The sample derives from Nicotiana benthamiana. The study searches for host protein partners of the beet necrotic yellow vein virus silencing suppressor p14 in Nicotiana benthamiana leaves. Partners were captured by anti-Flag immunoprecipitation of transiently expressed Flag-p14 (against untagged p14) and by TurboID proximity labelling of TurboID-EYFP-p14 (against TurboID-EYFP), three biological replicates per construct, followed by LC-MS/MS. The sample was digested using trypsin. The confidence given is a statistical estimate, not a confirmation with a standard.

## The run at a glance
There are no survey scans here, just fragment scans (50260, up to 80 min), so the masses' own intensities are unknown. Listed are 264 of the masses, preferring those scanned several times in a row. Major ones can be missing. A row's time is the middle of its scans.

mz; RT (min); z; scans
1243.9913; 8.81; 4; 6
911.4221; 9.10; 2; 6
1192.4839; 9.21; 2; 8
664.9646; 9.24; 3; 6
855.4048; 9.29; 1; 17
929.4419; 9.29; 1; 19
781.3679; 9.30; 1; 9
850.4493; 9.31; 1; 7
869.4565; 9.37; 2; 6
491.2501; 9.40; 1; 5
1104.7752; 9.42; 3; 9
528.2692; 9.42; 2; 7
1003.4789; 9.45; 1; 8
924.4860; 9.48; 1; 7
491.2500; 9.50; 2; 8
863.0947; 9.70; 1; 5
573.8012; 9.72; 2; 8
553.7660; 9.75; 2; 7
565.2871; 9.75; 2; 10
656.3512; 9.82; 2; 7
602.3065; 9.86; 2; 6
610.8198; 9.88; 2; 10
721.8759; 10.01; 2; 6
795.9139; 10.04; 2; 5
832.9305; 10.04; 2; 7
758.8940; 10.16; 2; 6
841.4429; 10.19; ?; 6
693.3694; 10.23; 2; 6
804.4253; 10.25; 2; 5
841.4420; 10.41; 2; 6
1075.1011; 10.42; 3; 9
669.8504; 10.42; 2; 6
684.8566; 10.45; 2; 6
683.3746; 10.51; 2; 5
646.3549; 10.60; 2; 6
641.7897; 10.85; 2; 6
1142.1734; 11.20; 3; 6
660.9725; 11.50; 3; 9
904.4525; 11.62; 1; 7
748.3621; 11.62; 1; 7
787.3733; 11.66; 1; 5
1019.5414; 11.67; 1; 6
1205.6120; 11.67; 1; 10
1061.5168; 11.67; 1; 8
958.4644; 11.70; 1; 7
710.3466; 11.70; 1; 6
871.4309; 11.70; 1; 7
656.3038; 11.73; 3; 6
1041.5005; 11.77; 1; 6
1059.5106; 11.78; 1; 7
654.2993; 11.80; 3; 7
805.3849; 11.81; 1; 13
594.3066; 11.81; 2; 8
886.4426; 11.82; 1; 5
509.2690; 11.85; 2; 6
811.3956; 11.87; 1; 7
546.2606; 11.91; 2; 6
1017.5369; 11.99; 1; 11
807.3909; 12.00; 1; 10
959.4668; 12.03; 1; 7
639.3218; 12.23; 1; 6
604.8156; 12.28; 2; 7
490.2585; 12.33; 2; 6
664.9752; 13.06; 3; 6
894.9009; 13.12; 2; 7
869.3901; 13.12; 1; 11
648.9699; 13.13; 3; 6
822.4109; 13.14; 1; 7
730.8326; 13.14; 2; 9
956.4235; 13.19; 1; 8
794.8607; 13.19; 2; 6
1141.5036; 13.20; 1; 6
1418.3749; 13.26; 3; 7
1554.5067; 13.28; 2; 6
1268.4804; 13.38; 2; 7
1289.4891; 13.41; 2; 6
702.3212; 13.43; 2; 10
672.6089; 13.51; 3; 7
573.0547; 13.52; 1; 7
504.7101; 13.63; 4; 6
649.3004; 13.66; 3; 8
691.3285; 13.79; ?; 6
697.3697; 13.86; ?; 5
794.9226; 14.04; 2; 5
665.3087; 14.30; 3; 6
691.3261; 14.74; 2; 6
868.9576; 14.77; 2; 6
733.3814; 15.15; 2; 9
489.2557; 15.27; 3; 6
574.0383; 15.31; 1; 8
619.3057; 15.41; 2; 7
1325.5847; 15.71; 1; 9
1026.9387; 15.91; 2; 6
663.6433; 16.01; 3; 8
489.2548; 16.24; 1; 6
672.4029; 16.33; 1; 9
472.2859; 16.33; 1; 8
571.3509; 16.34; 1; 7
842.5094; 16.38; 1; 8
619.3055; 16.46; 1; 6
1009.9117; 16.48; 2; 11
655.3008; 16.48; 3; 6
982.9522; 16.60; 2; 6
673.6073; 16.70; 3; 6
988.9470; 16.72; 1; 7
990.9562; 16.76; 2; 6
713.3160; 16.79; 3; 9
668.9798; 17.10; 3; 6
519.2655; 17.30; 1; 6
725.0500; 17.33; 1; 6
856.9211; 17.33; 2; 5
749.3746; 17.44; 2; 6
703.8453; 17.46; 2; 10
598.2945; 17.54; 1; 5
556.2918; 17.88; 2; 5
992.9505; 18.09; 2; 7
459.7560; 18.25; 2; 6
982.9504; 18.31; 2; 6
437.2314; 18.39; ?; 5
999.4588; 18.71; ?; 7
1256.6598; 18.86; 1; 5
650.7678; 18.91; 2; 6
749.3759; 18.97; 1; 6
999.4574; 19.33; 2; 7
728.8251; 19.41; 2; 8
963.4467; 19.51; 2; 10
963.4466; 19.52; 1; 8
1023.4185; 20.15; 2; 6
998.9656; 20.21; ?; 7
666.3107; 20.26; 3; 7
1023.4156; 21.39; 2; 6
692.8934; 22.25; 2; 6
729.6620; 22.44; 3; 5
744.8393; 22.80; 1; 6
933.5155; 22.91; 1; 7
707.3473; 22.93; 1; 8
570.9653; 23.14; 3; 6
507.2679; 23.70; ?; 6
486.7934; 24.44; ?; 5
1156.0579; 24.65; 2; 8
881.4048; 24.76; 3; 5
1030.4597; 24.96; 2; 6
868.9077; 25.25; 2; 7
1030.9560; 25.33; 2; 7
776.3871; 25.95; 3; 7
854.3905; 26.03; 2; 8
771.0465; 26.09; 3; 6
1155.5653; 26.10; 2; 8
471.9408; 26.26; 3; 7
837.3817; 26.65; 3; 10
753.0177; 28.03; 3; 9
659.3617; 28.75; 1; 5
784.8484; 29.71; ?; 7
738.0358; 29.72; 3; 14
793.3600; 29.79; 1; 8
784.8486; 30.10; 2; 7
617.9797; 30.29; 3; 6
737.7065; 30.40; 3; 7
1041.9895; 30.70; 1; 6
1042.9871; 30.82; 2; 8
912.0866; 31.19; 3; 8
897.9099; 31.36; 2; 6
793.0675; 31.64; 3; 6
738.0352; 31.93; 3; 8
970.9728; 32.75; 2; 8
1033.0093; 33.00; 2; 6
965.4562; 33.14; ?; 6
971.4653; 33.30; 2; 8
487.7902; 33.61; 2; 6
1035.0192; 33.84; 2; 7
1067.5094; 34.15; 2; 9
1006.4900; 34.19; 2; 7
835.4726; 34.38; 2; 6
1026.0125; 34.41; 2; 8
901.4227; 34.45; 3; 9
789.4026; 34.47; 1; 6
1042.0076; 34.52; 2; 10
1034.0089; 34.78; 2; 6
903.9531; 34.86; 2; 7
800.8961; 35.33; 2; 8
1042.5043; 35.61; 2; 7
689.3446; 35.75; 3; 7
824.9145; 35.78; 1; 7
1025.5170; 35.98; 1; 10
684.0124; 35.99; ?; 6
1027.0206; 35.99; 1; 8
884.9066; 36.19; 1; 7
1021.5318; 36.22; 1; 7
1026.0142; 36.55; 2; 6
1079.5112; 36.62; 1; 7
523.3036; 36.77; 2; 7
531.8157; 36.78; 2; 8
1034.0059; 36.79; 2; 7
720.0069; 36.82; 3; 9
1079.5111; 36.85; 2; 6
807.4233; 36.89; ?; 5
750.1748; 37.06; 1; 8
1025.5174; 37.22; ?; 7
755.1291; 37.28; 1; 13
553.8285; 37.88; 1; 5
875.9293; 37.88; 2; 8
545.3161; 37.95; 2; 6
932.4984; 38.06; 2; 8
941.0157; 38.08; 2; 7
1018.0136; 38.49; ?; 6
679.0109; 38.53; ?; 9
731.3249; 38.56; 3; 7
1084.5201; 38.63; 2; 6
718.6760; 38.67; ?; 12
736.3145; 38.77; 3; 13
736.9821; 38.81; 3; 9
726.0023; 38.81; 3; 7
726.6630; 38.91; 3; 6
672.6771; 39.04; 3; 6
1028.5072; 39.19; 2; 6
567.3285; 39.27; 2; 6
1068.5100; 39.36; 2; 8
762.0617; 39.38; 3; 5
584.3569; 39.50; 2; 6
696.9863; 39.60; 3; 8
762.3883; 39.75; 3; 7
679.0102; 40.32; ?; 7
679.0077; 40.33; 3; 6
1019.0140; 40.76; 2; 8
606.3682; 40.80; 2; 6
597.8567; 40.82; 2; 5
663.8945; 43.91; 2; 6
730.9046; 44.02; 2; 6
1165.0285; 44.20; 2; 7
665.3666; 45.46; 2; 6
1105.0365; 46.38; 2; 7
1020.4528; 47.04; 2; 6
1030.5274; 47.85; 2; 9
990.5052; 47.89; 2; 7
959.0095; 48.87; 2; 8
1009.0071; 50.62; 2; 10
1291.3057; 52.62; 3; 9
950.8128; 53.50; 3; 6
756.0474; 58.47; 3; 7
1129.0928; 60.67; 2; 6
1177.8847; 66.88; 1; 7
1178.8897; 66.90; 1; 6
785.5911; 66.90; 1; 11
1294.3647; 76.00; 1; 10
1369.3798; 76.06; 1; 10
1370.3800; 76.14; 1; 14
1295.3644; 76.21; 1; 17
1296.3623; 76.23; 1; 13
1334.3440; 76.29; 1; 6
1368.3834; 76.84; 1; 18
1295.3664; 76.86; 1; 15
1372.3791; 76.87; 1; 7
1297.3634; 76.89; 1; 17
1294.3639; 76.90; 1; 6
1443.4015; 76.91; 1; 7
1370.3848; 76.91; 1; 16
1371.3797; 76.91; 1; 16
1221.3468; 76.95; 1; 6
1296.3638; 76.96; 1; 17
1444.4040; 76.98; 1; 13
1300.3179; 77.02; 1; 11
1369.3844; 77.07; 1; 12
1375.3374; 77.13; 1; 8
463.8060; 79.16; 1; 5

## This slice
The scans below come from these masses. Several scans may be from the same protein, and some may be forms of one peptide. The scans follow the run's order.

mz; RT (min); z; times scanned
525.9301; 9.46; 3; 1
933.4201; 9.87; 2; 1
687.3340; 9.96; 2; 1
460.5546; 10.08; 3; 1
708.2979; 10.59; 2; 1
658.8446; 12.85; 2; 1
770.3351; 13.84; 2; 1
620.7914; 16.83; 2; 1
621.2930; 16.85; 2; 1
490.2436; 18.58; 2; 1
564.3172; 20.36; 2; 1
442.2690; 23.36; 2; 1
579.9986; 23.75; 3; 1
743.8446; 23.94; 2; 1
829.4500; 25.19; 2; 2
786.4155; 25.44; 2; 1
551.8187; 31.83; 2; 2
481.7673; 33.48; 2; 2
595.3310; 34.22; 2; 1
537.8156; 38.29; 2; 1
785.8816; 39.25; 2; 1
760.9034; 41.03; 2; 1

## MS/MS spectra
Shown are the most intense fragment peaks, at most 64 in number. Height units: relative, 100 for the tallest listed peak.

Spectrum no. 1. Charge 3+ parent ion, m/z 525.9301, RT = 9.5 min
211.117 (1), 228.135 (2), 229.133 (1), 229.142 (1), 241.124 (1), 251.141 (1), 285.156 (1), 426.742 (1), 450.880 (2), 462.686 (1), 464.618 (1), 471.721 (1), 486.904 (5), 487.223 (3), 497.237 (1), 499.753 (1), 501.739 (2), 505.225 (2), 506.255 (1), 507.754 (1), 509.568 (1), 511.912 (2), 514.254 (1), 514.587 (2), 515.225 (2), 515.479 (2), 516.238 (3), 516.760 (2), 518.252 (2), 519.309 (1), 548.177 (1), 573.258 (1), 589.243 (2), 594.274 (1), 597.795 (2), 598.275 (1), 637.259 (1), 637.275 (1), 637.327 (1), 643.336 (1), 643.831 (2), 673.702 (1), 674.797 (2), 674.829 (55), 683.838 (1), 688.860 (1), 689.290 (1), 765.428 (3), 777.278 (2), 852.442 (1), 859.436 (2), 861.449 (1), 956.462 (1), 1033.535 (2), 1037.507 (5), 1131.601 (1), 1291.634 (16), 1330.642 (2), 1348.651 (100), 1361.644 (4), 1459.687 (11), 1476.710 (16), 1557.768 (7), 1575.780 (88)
Possible sequences:
* VQGPSAISAKDEM[Oxidation]AR 0.90
Assigned peaks:
* 228.135 = b2+
* 229.133 = y2-NH3+
* 285.156 = b3+
* 597.795 = y11++
* 637.259 = y5+
* 674.829 = y13++
* 1291.634 = y12+
* 1330.642 = b13+
* 1348.651 = y13+
* 1459.687 = y14-NH3+
* 1476.710 = y14+
* 1575.780 = p+

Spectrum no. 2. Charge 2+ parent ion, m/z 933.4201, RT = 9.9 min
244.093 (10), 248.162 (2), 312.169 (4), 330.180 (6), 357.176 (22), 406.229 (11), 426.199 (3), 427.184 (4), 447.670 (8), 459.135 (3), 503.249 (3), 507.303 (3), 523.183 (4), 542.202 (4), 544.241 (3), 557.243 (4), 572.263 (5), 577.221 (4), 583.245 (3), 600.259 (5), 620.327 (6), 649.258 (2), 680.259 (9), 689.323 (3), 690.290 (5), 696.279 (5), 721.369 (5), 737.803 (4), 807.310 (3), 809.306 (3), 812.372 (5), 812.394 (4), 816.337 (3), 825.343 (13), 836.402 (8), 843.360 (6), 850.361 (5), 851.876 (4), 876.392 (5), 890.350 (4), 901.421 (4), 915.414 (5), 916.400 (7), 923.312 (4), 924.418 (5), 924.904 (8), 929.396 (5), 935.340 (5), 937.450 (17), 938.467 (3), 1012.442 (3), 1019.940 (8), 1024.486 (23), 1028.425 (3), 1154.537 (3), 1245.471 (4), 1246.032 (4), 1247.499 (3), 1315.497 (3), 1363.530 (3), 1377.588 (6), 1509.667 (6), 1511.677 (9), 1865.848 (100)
Possible sequences:
* N[Deamidated]GAIDQNQSTDTDVGTTK 0.95
Assigned peaks:
* 244.093 = b3+
* 248.162 = y2+
* 357.176 = b4+
* 406.229 = y4+
* 583.245 = b6-NH3+
* 600.259 = b6+
* 620.327 = y6+
* 721.369 = y7+
* 825.343 = b8-NH3+
* 836.402 = y8+
* 924.418 = p-H2O++
* 924.904 = p-NH3++
* 929.396 = b9+
* 937.450 = y9+
* 1012.442 = b10-H2O+
* 1024.486 = y10+
* 1509.667 = y14+
* 1865.848 = p+

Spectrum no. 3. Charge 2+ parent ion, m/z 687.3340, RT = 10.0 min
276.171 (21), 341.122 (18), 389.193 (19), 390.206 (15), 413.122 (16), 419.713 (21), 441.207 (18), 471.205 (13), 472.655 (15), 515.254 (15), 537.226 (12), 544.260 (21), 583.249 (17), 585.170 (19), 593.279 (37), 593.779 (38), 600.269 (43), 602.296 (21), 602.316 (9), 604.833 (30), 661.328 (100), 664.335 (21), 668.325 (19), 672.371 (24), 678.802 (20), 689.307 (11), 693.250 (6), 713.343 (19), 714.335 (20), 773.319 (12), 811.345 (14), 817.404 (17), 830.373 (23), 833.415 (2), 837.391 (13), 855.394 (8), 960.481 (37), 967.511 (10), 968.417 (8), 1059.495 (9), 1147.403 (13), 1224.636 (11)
Possible sequences:
* AVQDGELPSNSTR 0.60
Assigned peaks:
* 276.171 = y2+
* 583.249 = b6-NH3+
* 593.279 = y11-H2O++
* 593.779 = y11-NH3++
* 600.269 = b6+
* 602.296 = y11++
* 661.328 = y6+
* 713.343 = b7+
* 960.481 = y9+

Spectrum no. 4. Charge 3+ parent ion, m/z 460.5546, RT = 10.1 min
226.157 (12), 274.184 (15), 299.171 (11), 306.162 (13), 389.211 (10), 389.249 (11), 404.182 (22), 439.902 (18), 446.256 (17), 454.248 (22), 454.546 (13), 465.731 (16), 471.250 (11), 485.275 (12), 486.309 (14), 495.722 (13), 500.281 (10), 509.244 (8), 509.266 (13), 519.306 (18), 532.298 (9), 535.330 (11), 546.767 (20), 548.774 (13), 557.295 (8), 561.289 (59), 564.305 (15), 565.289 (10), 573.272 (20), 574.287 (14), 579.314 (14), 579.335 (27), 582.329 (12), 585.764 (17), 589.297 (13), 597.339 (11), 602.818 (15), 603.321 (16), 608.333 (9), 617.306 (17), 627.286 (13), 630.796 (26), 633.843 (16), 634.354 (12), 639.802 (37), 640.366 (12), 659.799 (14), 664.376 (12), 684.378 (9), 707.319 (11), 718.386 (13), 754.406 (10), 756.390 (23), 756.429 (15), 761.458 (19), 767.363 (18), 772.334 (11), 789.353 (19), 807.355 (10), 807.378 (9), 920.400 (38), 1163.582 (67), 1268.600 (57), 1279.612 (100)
Possible sequences: none found

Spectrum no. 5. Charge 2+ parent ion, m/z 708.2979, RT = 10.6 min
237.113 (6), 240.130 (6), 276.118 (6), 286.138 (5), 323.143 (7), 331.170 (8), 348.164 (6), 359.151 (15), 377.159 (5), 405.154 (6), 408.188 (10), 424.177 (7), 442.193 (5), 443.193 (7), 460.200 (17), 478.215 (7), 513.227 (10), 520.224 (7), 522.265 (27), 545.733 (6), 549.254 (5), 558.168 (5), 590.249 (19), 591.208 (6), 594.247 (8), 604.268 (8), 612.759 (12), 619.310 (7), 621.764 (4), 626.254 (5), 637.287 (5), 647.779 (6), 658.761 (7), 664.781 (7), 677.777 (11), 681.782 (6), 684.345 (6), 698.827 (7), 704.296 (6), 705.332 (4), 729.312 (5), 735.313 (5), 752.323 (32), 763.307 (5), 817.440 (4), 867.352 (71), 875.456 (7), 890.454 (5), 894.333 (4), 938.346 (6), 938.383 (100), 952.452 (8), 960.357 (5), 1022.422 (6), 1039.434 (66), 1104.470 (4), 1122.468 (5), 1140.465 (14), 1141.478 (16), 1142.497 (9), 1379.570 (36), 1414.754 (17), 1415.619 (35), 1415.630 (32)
Possible sequences:
* SSTTTADDDFEAR 0.99
Assigned peaks:
* 276.118 = b3+
* 359.151 = b4-H2O+
* 460.200 = b5-H2O+
* 478.215 = b5+
* 520.224 = y9++
* 522.265 = y4+
* 549.254 = b6+
* 612.759 = y11-NH3++
* 637.287 = y5+
* 664.781 = y12++
* 752.323 = y6+
* 867.352 = y7+
* 894.333 = b9+
* 938.383 = y8+
* 1022.422 = y9-NH3+
* 1039.434 = y9+
* 1122.468 = y10-H2O+
* 1140.465 = y10+
* 1141.478 = y10+ isotope

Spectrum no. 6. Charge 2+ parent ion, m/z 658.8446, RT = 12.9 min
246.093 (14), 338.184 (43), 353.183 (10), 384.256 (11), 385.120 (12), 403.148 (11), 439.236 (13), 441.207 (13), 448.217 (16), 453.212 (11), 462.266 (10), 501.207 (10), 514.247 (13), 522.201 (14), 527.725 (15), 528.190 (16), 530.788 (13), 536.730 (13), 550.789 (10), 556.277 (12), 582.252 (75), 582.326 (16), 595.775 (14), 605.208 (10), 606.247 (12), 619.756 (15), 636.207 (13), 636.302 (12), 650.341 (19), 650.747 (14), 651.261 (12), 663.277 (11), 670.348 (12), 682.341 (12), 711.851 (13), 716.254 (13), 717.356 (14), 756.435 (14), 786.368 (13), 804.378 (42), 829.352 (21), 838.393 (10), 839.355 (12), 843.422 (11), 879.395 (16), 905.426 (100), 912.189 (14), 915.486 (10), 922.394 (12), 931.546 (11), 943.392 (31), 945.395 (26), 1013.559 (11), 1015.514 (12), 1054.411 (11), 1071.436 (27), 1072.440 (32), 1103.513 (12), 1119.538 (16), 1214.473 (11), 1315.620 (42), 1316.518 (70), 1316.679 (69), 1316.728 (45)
Possible sequences:
* VVNVTSGEIENR 0.90
Assigned peaks:
* 453.212 = y8++
* 582.326 = b6-H2O+
* 650.341 = p-NH3++
* 717.356 = y6+
* 786.368 = y7-H2O+
* 804.378 = y7+
* 905.426 = y8+
* 1316.679 = p+

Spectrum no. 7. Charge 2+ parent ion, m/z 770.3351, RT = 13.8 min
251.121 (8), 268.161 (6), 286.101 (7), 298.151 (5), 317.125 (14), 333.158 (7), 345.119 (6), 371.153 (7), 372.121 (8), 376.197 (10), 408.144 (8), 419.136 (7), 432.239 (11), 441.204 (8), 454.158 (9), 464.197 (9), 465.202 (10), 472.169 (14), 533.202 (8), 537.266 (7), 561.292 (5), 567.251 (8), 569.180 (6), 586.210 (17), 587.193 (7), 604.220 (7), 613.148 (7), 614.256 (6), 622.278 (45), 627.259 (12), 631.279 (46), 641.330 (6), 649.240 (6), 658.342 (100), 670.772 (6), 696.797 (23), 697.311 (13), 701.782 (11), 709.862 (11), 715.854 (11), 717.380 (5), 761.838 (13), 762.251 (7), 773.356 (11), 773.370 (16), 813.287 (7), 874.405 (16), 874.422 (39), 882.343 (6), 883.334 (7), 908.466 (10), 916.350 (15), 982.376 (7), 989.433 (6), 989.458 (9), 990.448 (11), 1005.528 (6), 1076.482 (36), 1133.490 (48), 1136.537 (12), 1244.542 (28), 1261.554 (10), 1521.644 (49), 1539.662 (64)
Possible sequences:
* FMQGSDTDPEDVAK 0.99
Assigned peaks:
* 251.121 = a2+
* 432.239 = y4+
* 464.197 = b4+
* 561.292 = y5+
* 567.251 = y11++
* 622.278 = y12-H2O++
* 631.279 = y12++
* 649.240 = b6-NH3+
* 658.342 = y6+
* 696.797 = y13++
* 773.370 = y7+
* 874.422 = y8+
* 882.343 = b8+
* 989.433 = y9+
* 1076.482 = y10+
* 1133.490 = y11+
* 1244.542 = y12-NH3+
* 1261.554 = y12+
* 1539.662 = p+

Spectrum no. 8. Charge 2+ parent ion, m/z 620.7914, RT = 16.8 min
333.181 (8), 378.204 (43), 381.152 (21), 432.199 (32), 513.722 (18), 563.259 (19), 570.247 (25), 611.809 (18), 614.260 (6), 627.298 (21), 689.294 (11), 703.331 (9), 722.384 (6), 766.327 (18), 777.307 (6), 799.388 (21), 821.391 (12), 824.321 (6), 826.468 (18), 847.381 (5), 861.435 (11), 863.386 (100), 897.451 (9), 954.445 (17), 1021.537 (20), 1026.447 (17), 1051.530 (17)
Possible sequences:
* TLYPDEDM[Oxidation]LK 0.65
Assigned peaks:
* 378.204 = b3+
* 432.199 = y7++
* 513.722 = y8++
* 766.327 = y6+
* 799.388 = y7-CH4SO+
* 863.386 = y7+
* 1026.447 = y8+

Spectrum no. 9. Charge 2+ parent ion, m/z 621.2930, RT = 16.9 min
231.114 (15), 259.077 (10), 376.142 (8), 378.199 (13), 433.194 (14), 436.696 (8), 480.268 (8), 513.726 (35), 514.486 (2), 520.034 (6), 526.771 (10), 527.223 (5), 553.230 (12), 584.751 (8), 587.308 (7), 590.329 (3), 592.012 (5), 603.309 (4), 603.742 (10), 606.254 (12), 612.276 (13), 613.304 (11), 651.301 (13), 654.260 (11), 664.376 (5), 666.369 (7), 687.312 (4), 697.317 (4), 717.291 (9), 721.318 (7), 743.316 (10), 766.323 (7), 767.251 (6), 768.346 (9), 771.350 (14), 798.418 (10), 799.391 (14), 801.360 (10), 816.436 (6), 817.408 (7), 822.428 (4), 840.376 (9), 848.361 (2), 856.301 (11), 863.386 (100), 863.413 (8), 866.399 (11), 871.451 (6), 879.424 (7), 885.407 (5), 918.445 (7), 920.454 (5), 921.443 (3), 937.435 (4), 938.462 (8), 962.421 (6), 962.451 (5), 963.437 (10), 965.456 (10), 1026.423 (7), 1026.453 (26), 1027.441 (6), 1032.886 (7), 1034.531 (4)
Possible sequences:
* TLYPDEDM[Oxidation]LK selected as M+1 0.65
Assigned peaks:
* 378.199 = b3+
* 513.726 = y8++
* 612.276 = p-NH3++
* 651.301 = y5+
* 766.323 = y6+
* 863.386 = y7+
* 962.451 = y8-CH4SO+
* 1026.453 = y8+

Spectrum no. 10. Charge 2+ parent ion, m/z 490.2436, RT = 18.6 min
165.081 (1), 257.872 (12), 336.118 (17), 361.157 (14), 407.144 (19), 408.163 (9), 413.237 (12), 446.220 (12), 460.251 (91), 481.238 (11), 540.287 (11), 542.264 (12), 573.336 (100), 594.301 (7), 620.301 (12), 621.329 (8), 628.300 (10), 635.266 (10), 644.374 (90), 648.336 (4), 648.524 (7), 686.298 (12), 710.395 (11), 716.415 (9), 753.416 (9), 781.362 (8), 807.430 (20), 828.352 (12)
Possible sequences:
* GDYAIDIGR 0.99
Assigned peaks:
* 336.118 = b3+
* 413.237 = internal AIDI
* 460.251 = y4+
* 481.238 = p-H2O++
* 573.336 = y5+
* 635.266 = b6+
* 644.374 = y6+
* 807.430 = y7+

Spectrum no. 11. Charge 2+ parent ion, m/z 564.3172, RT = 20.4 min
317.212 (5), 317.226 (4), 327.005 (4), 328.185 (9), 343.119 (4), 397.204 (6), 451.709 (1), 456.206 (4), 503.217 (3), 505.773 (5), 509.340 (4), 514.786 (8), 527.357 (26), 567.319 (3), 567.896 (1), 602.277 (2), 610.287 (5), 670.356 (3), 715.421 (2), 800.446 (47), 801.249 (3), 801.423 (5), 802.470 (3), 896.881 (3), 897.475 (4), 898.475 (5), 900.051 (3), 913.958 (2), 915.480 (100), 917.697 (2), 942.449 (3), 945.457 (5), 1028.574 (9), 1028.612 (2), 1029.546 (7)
Possible sequences:
* VLDSGEPIGLK 0.99
Assigned peaks:
* 317.212 = y3+
* 328.185 = b3+
* 397.204 = b4-H2O+
* 505.773 = y10-H2O++
* 514.786 = y10++
* 527.357 = y5+
* 800.446 = y8+
* 897.475 = y9-H2O+
* 915.480 = y9+
* 1028.574 = y10+

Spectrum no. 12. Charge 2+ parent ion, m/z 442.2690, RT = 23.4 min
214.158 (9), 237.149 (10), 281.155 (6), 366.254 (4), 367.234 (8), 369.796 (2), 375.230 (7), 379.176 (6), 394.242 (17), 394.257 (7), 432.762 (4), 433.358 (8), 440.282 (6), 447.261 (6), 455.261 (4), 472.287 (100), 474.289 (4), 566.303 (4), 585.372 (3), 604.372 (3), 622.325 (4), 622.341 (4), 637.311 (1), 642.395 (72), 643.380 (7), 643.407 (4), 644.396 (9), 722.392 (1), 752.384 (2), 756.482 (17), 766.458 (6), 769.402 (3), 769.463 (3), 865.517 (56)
Possible sequences:
* QLGLPISR 0.99
Assigned peaks:
* 214.158 = a2+
* 375.230 = y3+
* 394.242 = b4-H2O+
* 455.261 = y4-NH3+
* 472.287 = y4+
* 585.372 = y5+
* 604.372 = b6-H2O+
* 642.395 = y6+

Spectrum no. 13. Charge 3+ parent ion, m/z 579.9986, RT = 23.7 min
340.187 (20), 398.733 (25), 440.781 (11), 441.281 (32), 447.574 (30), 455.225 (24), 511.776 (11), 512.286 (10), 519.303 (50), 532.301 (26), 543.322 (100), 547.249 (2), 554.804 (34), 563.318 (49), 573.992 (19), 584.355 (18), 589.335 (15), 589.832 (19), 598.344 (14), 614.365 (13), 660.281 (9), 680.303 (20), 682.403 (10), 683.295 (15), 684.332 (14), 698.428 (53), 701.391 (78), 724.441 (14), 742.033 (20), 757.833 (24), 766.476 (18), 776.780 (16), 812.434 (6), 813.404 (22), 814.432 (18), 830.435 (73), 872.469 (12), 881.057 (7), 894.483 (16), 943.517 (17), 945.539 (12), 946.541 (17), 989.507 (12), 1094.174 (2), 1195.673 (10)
Possible sequences:
* KIIGATNPLESAPGTIR 0.45
* KLIGATNPLESAPGTIR 0.45
Assigned peaks for the leading candidate:
* 340.187 = internal PLE
* 511.776 = y10-H2O++
* 512.286 = y10-NH3++
* 519.303 = b10++
* 543.322 = y5+
* 573.992 = p-H2O+++
* 589.335 = b12-H2O++
* 589.832 = b12-NH3++
* 598.344 = b12++
* 614.365 = y6+
* 698.428 = b7+
* 701.391 = y7+
* 812.434 = y8-H2O+
* 813.404 = y8-NH3+
* 830.435 = y8+
* 943.517 = y9+
* 1195.673 = b12+

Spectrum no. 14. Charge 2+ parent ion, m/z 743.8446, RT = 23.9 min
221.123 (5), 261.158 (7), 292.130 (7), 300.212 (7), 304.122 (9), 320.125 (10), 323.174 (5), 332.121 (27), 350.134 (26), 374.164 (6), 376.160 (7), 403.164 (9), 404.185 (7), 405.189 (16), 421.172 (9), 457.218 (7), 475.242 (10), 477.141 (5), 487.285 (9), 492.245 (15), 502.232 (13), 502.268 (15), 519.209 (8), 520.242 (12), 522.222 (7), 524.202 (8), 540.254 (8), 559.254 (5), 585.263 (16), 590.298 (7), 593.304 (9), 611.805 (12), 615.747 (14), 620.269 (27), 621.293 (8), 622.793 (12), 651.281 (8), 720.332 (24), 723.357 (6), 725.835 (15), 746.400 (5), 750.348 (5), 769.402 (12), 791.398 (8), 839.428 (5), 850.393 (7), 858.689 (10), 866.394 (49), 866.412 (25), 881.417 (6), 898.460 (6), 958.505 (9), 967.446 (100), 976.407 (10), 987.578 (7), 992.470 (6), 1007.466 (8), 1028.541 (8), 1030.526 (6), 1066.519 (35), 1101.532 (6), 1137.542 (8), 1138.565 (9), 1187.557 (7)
Possible sequences:
* EGYAVTFVTDNDR 0.99
Assigned peaks:
* 292.130 = internal GYA
* 332.121 = b3-H2O+
* 350.134 = b3+
* 403.164 = b4-H2O+
* 404.185 = y3+
* 421.172 = b4+
* 492.245 = a5+
* 502.232 = b5-H2O+
* 519.209 = y4+
* 520.242 = b5+
* 620.269 = y5+
* 621.293 = b6+
* 750.348 = b7-H2O+
* 866.394 = y7+
* 967.446 = y8+
* 1066.519 = y9+
* 1137.542 = y10+

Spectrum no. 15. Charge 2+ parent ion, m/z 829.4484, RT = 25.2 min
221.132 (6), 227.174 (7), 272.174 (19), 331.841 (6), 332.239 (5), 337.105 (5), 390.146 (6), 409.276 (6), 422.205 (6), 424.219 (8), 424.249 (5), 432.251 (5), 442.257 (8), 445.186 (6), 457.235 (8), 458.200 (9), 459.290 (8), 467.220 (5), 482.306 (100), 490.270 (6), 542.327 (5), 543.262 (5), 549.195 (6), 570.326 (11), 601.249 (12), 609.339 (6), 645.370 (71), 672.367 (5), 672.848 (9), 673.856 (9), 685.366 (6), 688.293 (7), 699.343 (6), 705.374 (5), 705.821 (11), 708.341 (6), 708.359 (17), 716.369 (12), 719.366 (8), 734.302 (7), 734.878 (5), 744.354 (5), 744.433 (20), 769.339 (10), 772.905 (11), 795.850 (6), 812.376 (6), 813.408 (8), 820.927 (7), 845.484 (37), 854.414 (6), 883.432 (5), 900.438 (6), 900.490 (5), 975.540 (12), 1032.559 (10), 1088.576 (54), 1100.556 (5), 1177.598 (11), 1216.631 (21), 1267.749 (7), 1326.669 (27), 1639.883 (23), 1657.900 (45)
Possible sequences:
* ILSQQGGETVYPLPR 0.99
Assigned peaks:
* 227.174 = b2+
* 272.174 = y2+
* 424.249 = b4-H2O+
* 482.306 = y4+
* 542.327 = a5+
* 570.326 = b5+
* 609.339 = b6-H2O+
* 645.370 = y5+
* 672.848 = y12++
* 716.369 = y13++
* 744.433 = y6+
* 772.905 = y14++
* 813.408 = b8+
* 820.927 = p-NH3++
* 845.484 = y7+
* 1088.576 = y10+
* 1216.631 = y11+
* 1326.669 = y12-H2O+

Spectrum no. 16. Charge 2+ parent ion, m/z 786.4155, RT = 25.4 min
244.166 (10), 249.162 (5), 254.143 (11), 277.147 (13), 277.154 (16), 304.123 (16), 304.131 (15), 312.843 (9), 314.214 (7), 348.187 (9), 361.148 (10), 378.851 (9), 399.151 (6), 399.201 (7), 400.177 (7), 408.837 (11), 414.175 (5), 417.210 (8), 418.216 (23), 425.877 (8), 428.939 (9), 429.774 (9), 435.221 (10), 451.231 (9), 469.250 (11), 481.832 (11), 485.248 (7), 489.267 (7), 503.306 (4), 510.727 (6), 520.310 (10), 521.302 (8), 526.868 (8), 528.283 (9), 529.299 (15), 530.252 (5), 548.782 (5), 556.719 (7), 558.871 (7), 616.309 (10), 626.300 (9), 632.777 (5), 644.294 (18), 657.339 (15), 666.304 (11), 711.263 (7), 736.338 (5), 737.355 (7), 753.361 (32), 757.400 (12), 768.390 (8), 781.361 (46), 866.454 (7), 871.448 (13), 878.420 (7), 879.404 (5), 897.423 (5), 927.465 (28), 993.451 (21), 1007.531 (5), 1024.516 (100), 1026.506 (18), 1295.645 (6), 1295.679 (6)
Possible sequences:
* LYASIPGNVEFHPK 0.99
Assigned peaks:
* 244.166 = y2+
* 249.162 = a2+
* 277.154 = b2+
* 348.187 = b3+
* 414.175 = internal EFH
* 417.210 = b4-H2O+
* 435.221 = b4+
* 528.283 = y4+
* 657.339 = y5+
* 927.465 = y8+
* 1024.516 = y9+
* 1026.506 = b10-H2O+
* 1295.679 = y12+

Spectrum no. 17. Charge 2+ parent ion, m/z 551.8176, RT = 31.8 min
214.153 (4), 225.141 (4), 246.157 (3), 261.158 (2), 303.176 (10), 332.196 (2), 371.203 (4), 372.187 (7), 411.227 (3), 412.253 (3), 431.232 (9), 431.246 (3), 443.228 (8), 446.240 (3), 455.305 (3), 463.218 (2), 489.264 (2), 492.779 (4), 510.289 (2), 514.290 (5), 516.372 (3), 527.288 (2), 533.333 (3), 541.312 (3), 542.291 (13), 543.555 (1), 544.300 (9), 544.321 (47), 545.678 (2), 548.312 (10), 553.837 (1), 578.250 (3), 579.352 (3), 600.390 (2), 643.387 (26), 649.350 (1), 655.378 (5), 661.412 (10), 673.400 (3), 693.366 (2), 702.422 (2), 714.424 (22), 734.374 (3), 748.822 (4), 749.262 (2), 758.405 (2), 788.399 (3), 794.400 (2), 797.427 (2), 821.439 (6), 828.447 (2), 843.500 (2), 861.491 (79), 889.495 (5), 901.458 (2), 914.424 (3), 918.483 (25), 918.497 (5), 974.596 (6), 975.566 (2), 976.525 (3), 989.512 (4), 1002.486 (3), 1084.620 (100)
Possible sequences:
* QLFAVLQGAR 0.99
Assigned peaks:
* 214.153 = a2+
* 246.157 = y2+
* 261.158 = internal LF
* 303.176 = y3+
* 332.196 = internal LFA
* 371.203 = b3-H2O+
* 372.187 = b3-NH3+
* 412.253 = internal AVLQ
* 431.232 = y4+
* 431.246 = y8++
* 443.228 = b4-NH3+
* 527.288 = y5-NH3+
* 541.312 = b5-H2O+
* 542.291 = b5-NH3+
* 544.321 = y5+
* 643.387 = y6+
* 655.378 = b6-NH3+
* 714.424 = y7+
* 861.491 = y8+
* 974.596 = y9+

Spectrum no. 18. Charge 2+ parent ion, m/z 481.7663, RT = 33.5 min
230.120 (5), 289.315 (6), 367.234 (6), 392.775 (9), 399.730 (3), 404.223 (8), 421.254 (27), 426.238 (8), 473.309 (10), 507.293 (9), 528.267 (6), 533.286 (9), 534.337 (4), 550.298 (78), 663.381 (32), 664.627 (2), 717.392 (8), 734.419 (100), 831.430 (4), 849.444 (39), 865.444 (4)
Possible sequences:
* LDALEVFR 0.99
Assigned peaks:
* 421.254 = y3+
* 550.298 = y4+
* 663.381 = y5+
* 717.392 = y6-NH3+
* 734.419 = y6+
* 831.430 = y7-H2O+
* 849.444 = y7+

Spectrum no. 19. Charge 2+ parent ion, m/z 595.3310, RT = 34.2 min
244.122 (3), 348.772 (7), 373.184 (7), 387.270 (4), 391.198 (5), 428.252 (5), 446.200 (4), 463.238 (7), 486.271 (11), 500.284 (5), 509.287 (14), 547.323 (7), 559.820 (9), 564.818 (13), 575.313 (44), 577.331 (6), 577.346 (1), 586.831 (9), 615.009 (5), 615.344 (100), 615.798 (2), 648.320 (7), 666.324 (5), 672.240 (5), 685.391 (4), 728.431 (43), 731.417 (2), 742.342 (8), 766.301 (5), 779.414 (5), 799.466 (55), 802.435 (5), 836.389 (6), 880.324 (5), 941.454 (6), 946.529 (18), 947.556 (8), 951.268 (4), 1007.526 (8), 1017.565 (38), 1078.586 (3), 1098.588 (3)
Possible sequences:
* TAAFALPTLER 0.99
Assigned peaks:
* 373.184 = b4-H2O+
* 391.198 = b4+
* 500.284 = y4-H2O+
* 509.287 = y9++
* 547.323 = a6+
* 575.313 = b6+
* 615.344 = y5+
* 728.431 = y6+
* 799.466 = y7+
* 946.529 = y8+
* 1017.565 = y9+

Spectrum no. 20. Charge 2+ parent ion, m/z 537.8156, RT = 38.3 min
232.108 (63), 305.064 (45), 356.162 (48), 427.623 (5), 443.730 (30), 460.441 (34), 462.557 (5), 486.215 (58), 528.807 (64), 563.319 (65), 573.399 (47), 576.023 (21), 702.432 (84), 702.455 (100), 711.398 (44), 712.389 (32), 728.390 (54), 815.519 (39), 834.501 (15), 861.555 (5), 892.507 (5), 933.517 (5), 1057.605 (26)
Possible sequences:
* QMLELLLSK 0.99
Assigned peaks:
* 232.108 = a2+
* 356.162 = b3-NH3+
* 528.807 = p-H2O++
* 573.399 = y5+
* 702.432 = y6+
* 728.390 = b6+
* 815.519 = y7+

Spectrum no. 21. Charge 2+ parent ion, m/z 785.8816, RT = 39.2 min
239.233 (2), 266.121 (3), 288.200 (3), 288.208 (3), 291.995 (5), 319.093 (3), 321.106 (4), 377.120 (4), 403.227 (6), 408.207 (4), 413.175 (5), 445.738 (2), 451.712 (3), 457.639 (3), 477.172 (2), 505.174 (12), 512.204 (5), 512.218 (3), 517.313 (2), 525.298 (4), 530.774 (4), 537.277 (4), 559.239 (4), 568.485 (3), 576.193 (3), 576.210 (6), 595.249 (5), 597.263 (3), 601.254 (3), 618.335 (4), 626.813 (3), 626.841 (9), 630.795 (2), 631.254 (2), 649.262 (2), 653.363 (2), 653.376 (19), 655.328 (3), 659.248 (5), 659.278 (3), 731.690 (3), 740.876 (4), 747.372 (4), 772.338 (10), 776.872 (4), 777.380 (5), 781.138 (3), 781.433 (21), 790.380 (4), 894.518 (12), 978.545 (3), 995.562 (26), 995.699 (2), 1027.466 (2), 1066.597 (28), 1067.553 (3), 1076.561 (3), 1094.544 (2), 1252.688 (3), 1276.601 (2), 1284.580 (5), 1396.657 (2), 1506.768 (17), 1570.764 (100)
Possible sequences:
* [Acetyl]-M[Oxidation]EWATLQHLDLR 0.99
Assigned peaks:
* 288.200 = y2+
* 319.093 = b2+
* 403.227 = y3+
* 477.172 = a3+
* 505.174 = b3+
* 525.298 = y9-NH3++
* 576.210 = b4+
* 618.335 = y10-NH3++
* 626.841 = y10++
* 653.376 = y5+
* 659.248 = b5-H2O+
* 772.338 = b6-H2O+
* 776.872 = p-H2O++
* 777.380 = p-NH3++
* 781.433 = y6+
* 894.518 = y7+
* 978.545 = y8-NH3+
* 995.562 = y8+
* 1066.597 = y9+
* 1252.688 = y10+
* 1396.657 = b11+
* 1570.764 = p+

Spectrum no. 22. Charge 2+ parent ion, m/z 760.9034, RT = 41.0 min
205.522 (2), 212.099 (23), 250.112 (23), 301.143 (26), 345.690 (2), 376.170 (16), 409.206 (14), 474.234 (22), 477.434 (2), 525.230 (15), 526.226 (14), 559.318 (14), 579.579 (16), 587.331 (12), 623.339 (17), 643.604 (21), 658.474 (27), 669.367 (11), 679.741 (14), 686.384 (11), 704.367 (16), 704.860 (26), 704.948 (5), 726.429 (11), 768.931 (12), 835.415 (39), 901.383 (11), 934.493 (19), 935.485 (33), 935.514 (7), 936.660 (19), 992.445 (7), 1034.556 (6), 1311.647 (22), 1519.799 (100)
Possible sequences:
* LPNYVVPDLTDFK 0.90
Assigned peaks:
* 409.206 = y3+
* 474.234 = internal PNYV
* 623.339 = y5+
* 669.367 = b6-NH3+
* 686.384 = b6+
* 704.367 = y12++
* 835.415 = y7+
* 934.493 = y8+

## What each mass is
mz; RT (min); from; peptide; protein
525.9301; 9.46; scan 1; VQGPSAISAKDEM[Oxidation]AR; Uncharacterized protein LOC104219443 (A0A1U7VU12)
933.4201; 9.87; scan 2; N[Deamidated]GAIDQNQSTDTDVGTTK; Uncharacterized protein LOC104219443 (A0A1U7VU12)
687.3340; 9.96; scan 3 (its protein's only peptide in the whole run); AVQDGELPSNSTR (uncertain); Protein DENND6A isoform X1 (A0A1S4D058), if the peptide is right (rests on one peptide)
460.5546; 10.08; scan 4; unknown; -
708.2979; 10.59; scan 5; SSTTTADDDFEAR; non-specific serine/threonine protein kinase (A0A1U7YLQ6)
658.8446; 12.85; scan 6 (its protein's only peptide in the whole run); VVNVTSGEIENR; Protein yippee-like (A0A1U7X546) (rests on one peptide)
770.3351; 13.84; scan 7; FMQGSDTDPEDVAK; non-specific serine/threonine protein kinase (A0A1U7YLQ6)
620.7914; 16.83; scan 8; TLYPDEDM[Oxidation]LK (uncertain); Eukaryotic translation initiation factor 3 subunit E (A0A1U7WZQ2), if the peptide is right
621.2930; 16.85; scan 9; TLYPDEDM[Oxidation]LK selected as M+1 (uncertain); Eukaryotic translation initiation factor 3 subunit E (A0A1U7WZQ2), if the peptide is right
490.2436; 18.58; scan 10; GDYAIDIGR; Nucleoside diphosphate kinase 1 (Q56E62)
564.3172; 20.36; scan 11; VLDSGEPIGLK; non-specific serine/threonine protein kinase (A0A1U7YLQ6)
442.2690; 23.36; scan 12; QLGLPISR; Uncharacterized protein LOC104219443 (A0A1U7VU12)
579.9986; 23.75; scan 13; KIIGATNPLESAPGTIR (I or L uncertain); Nucleoside diphosphate kinase 1 (Q56E62)
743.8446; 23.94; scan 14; EGYAVTFVTDNDR; DEAD-box ATP-dependent RNA helicase 28 (A0A1U7Y238)
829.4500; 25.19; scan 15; ILSQQGGETVYPLPR; Uncharacterized protein LOC104219443 (A0A1U7VU12)
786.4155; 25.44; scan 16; LYASIPGNVEFHPK; Uncharacterized protein LOC104219443 (A0A1U7VU12)
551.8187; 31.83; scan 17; QLFAVLQGAR; Uncharacterized protein LOC104219443 (A0A1U7VU12)
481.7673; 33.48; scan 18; LDALEVFR; DEAD-box ATP-dependent RNA helicase 28 (A0A1U7Y238)
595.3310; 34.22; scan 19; TAAFALPTLER; DEAD-box ATP-dependent RNA helicase 28 (A0A1U7Y238)
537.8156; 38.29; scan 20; QMLELLLSK; Uncharacterized protein LOC104219443 (A0A1U7VU12)
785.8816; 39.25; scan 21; [Acetyl]-M[Oxidation]EWATLQHLDLR; Uncharacterized protein LOC104219443 (A0A1U7VU12)
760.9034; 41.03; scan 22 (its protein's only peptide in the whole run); LPNYVVPDLTDFK; 39S ribosomal protein L41-A, mitochondrial-like (A0A1U7WJS0) (rests on one peptide)

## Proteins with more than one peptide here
- Scans 1, 2, 12, 15, 16, 17, 20 and 21: 8 peptides of Uncharacterized protein LOC104219443 (LOC104219443, A0A1U7VU12, Nicotiana sylvestris). These scans cover residues 1-12, 303-317, 356-365, 498-511, 596-613, 1187-1194, 1468-1482 and 1519-1527 of its 1616 residues.
- Scans 5, 7 and 11: 3 peptides of non-specific serine/threonine protein kinase (LOC104250128, A0A1U7YLQ6, Nicotiana sylvestris). These scans cover residues 252-265, 448-460 and 684-694 of its 1027 residues.
- Scans 10 and 13: 2 peptides of Nucleoside diphosphate kinase 1 (Q56E62, Nicotiana tabacum). These scans cover residues 86-111 of its 148 residues.
- Scans 14, 18 and 19: 3 peptides of DEAD-box ATP-dependent RNA helicase 28 (LOC104244470, A0A1U7Y238, Nicotiana sylvestris). These scans cover residues 186-196, 421-428 and 478-490 of its 740 residues.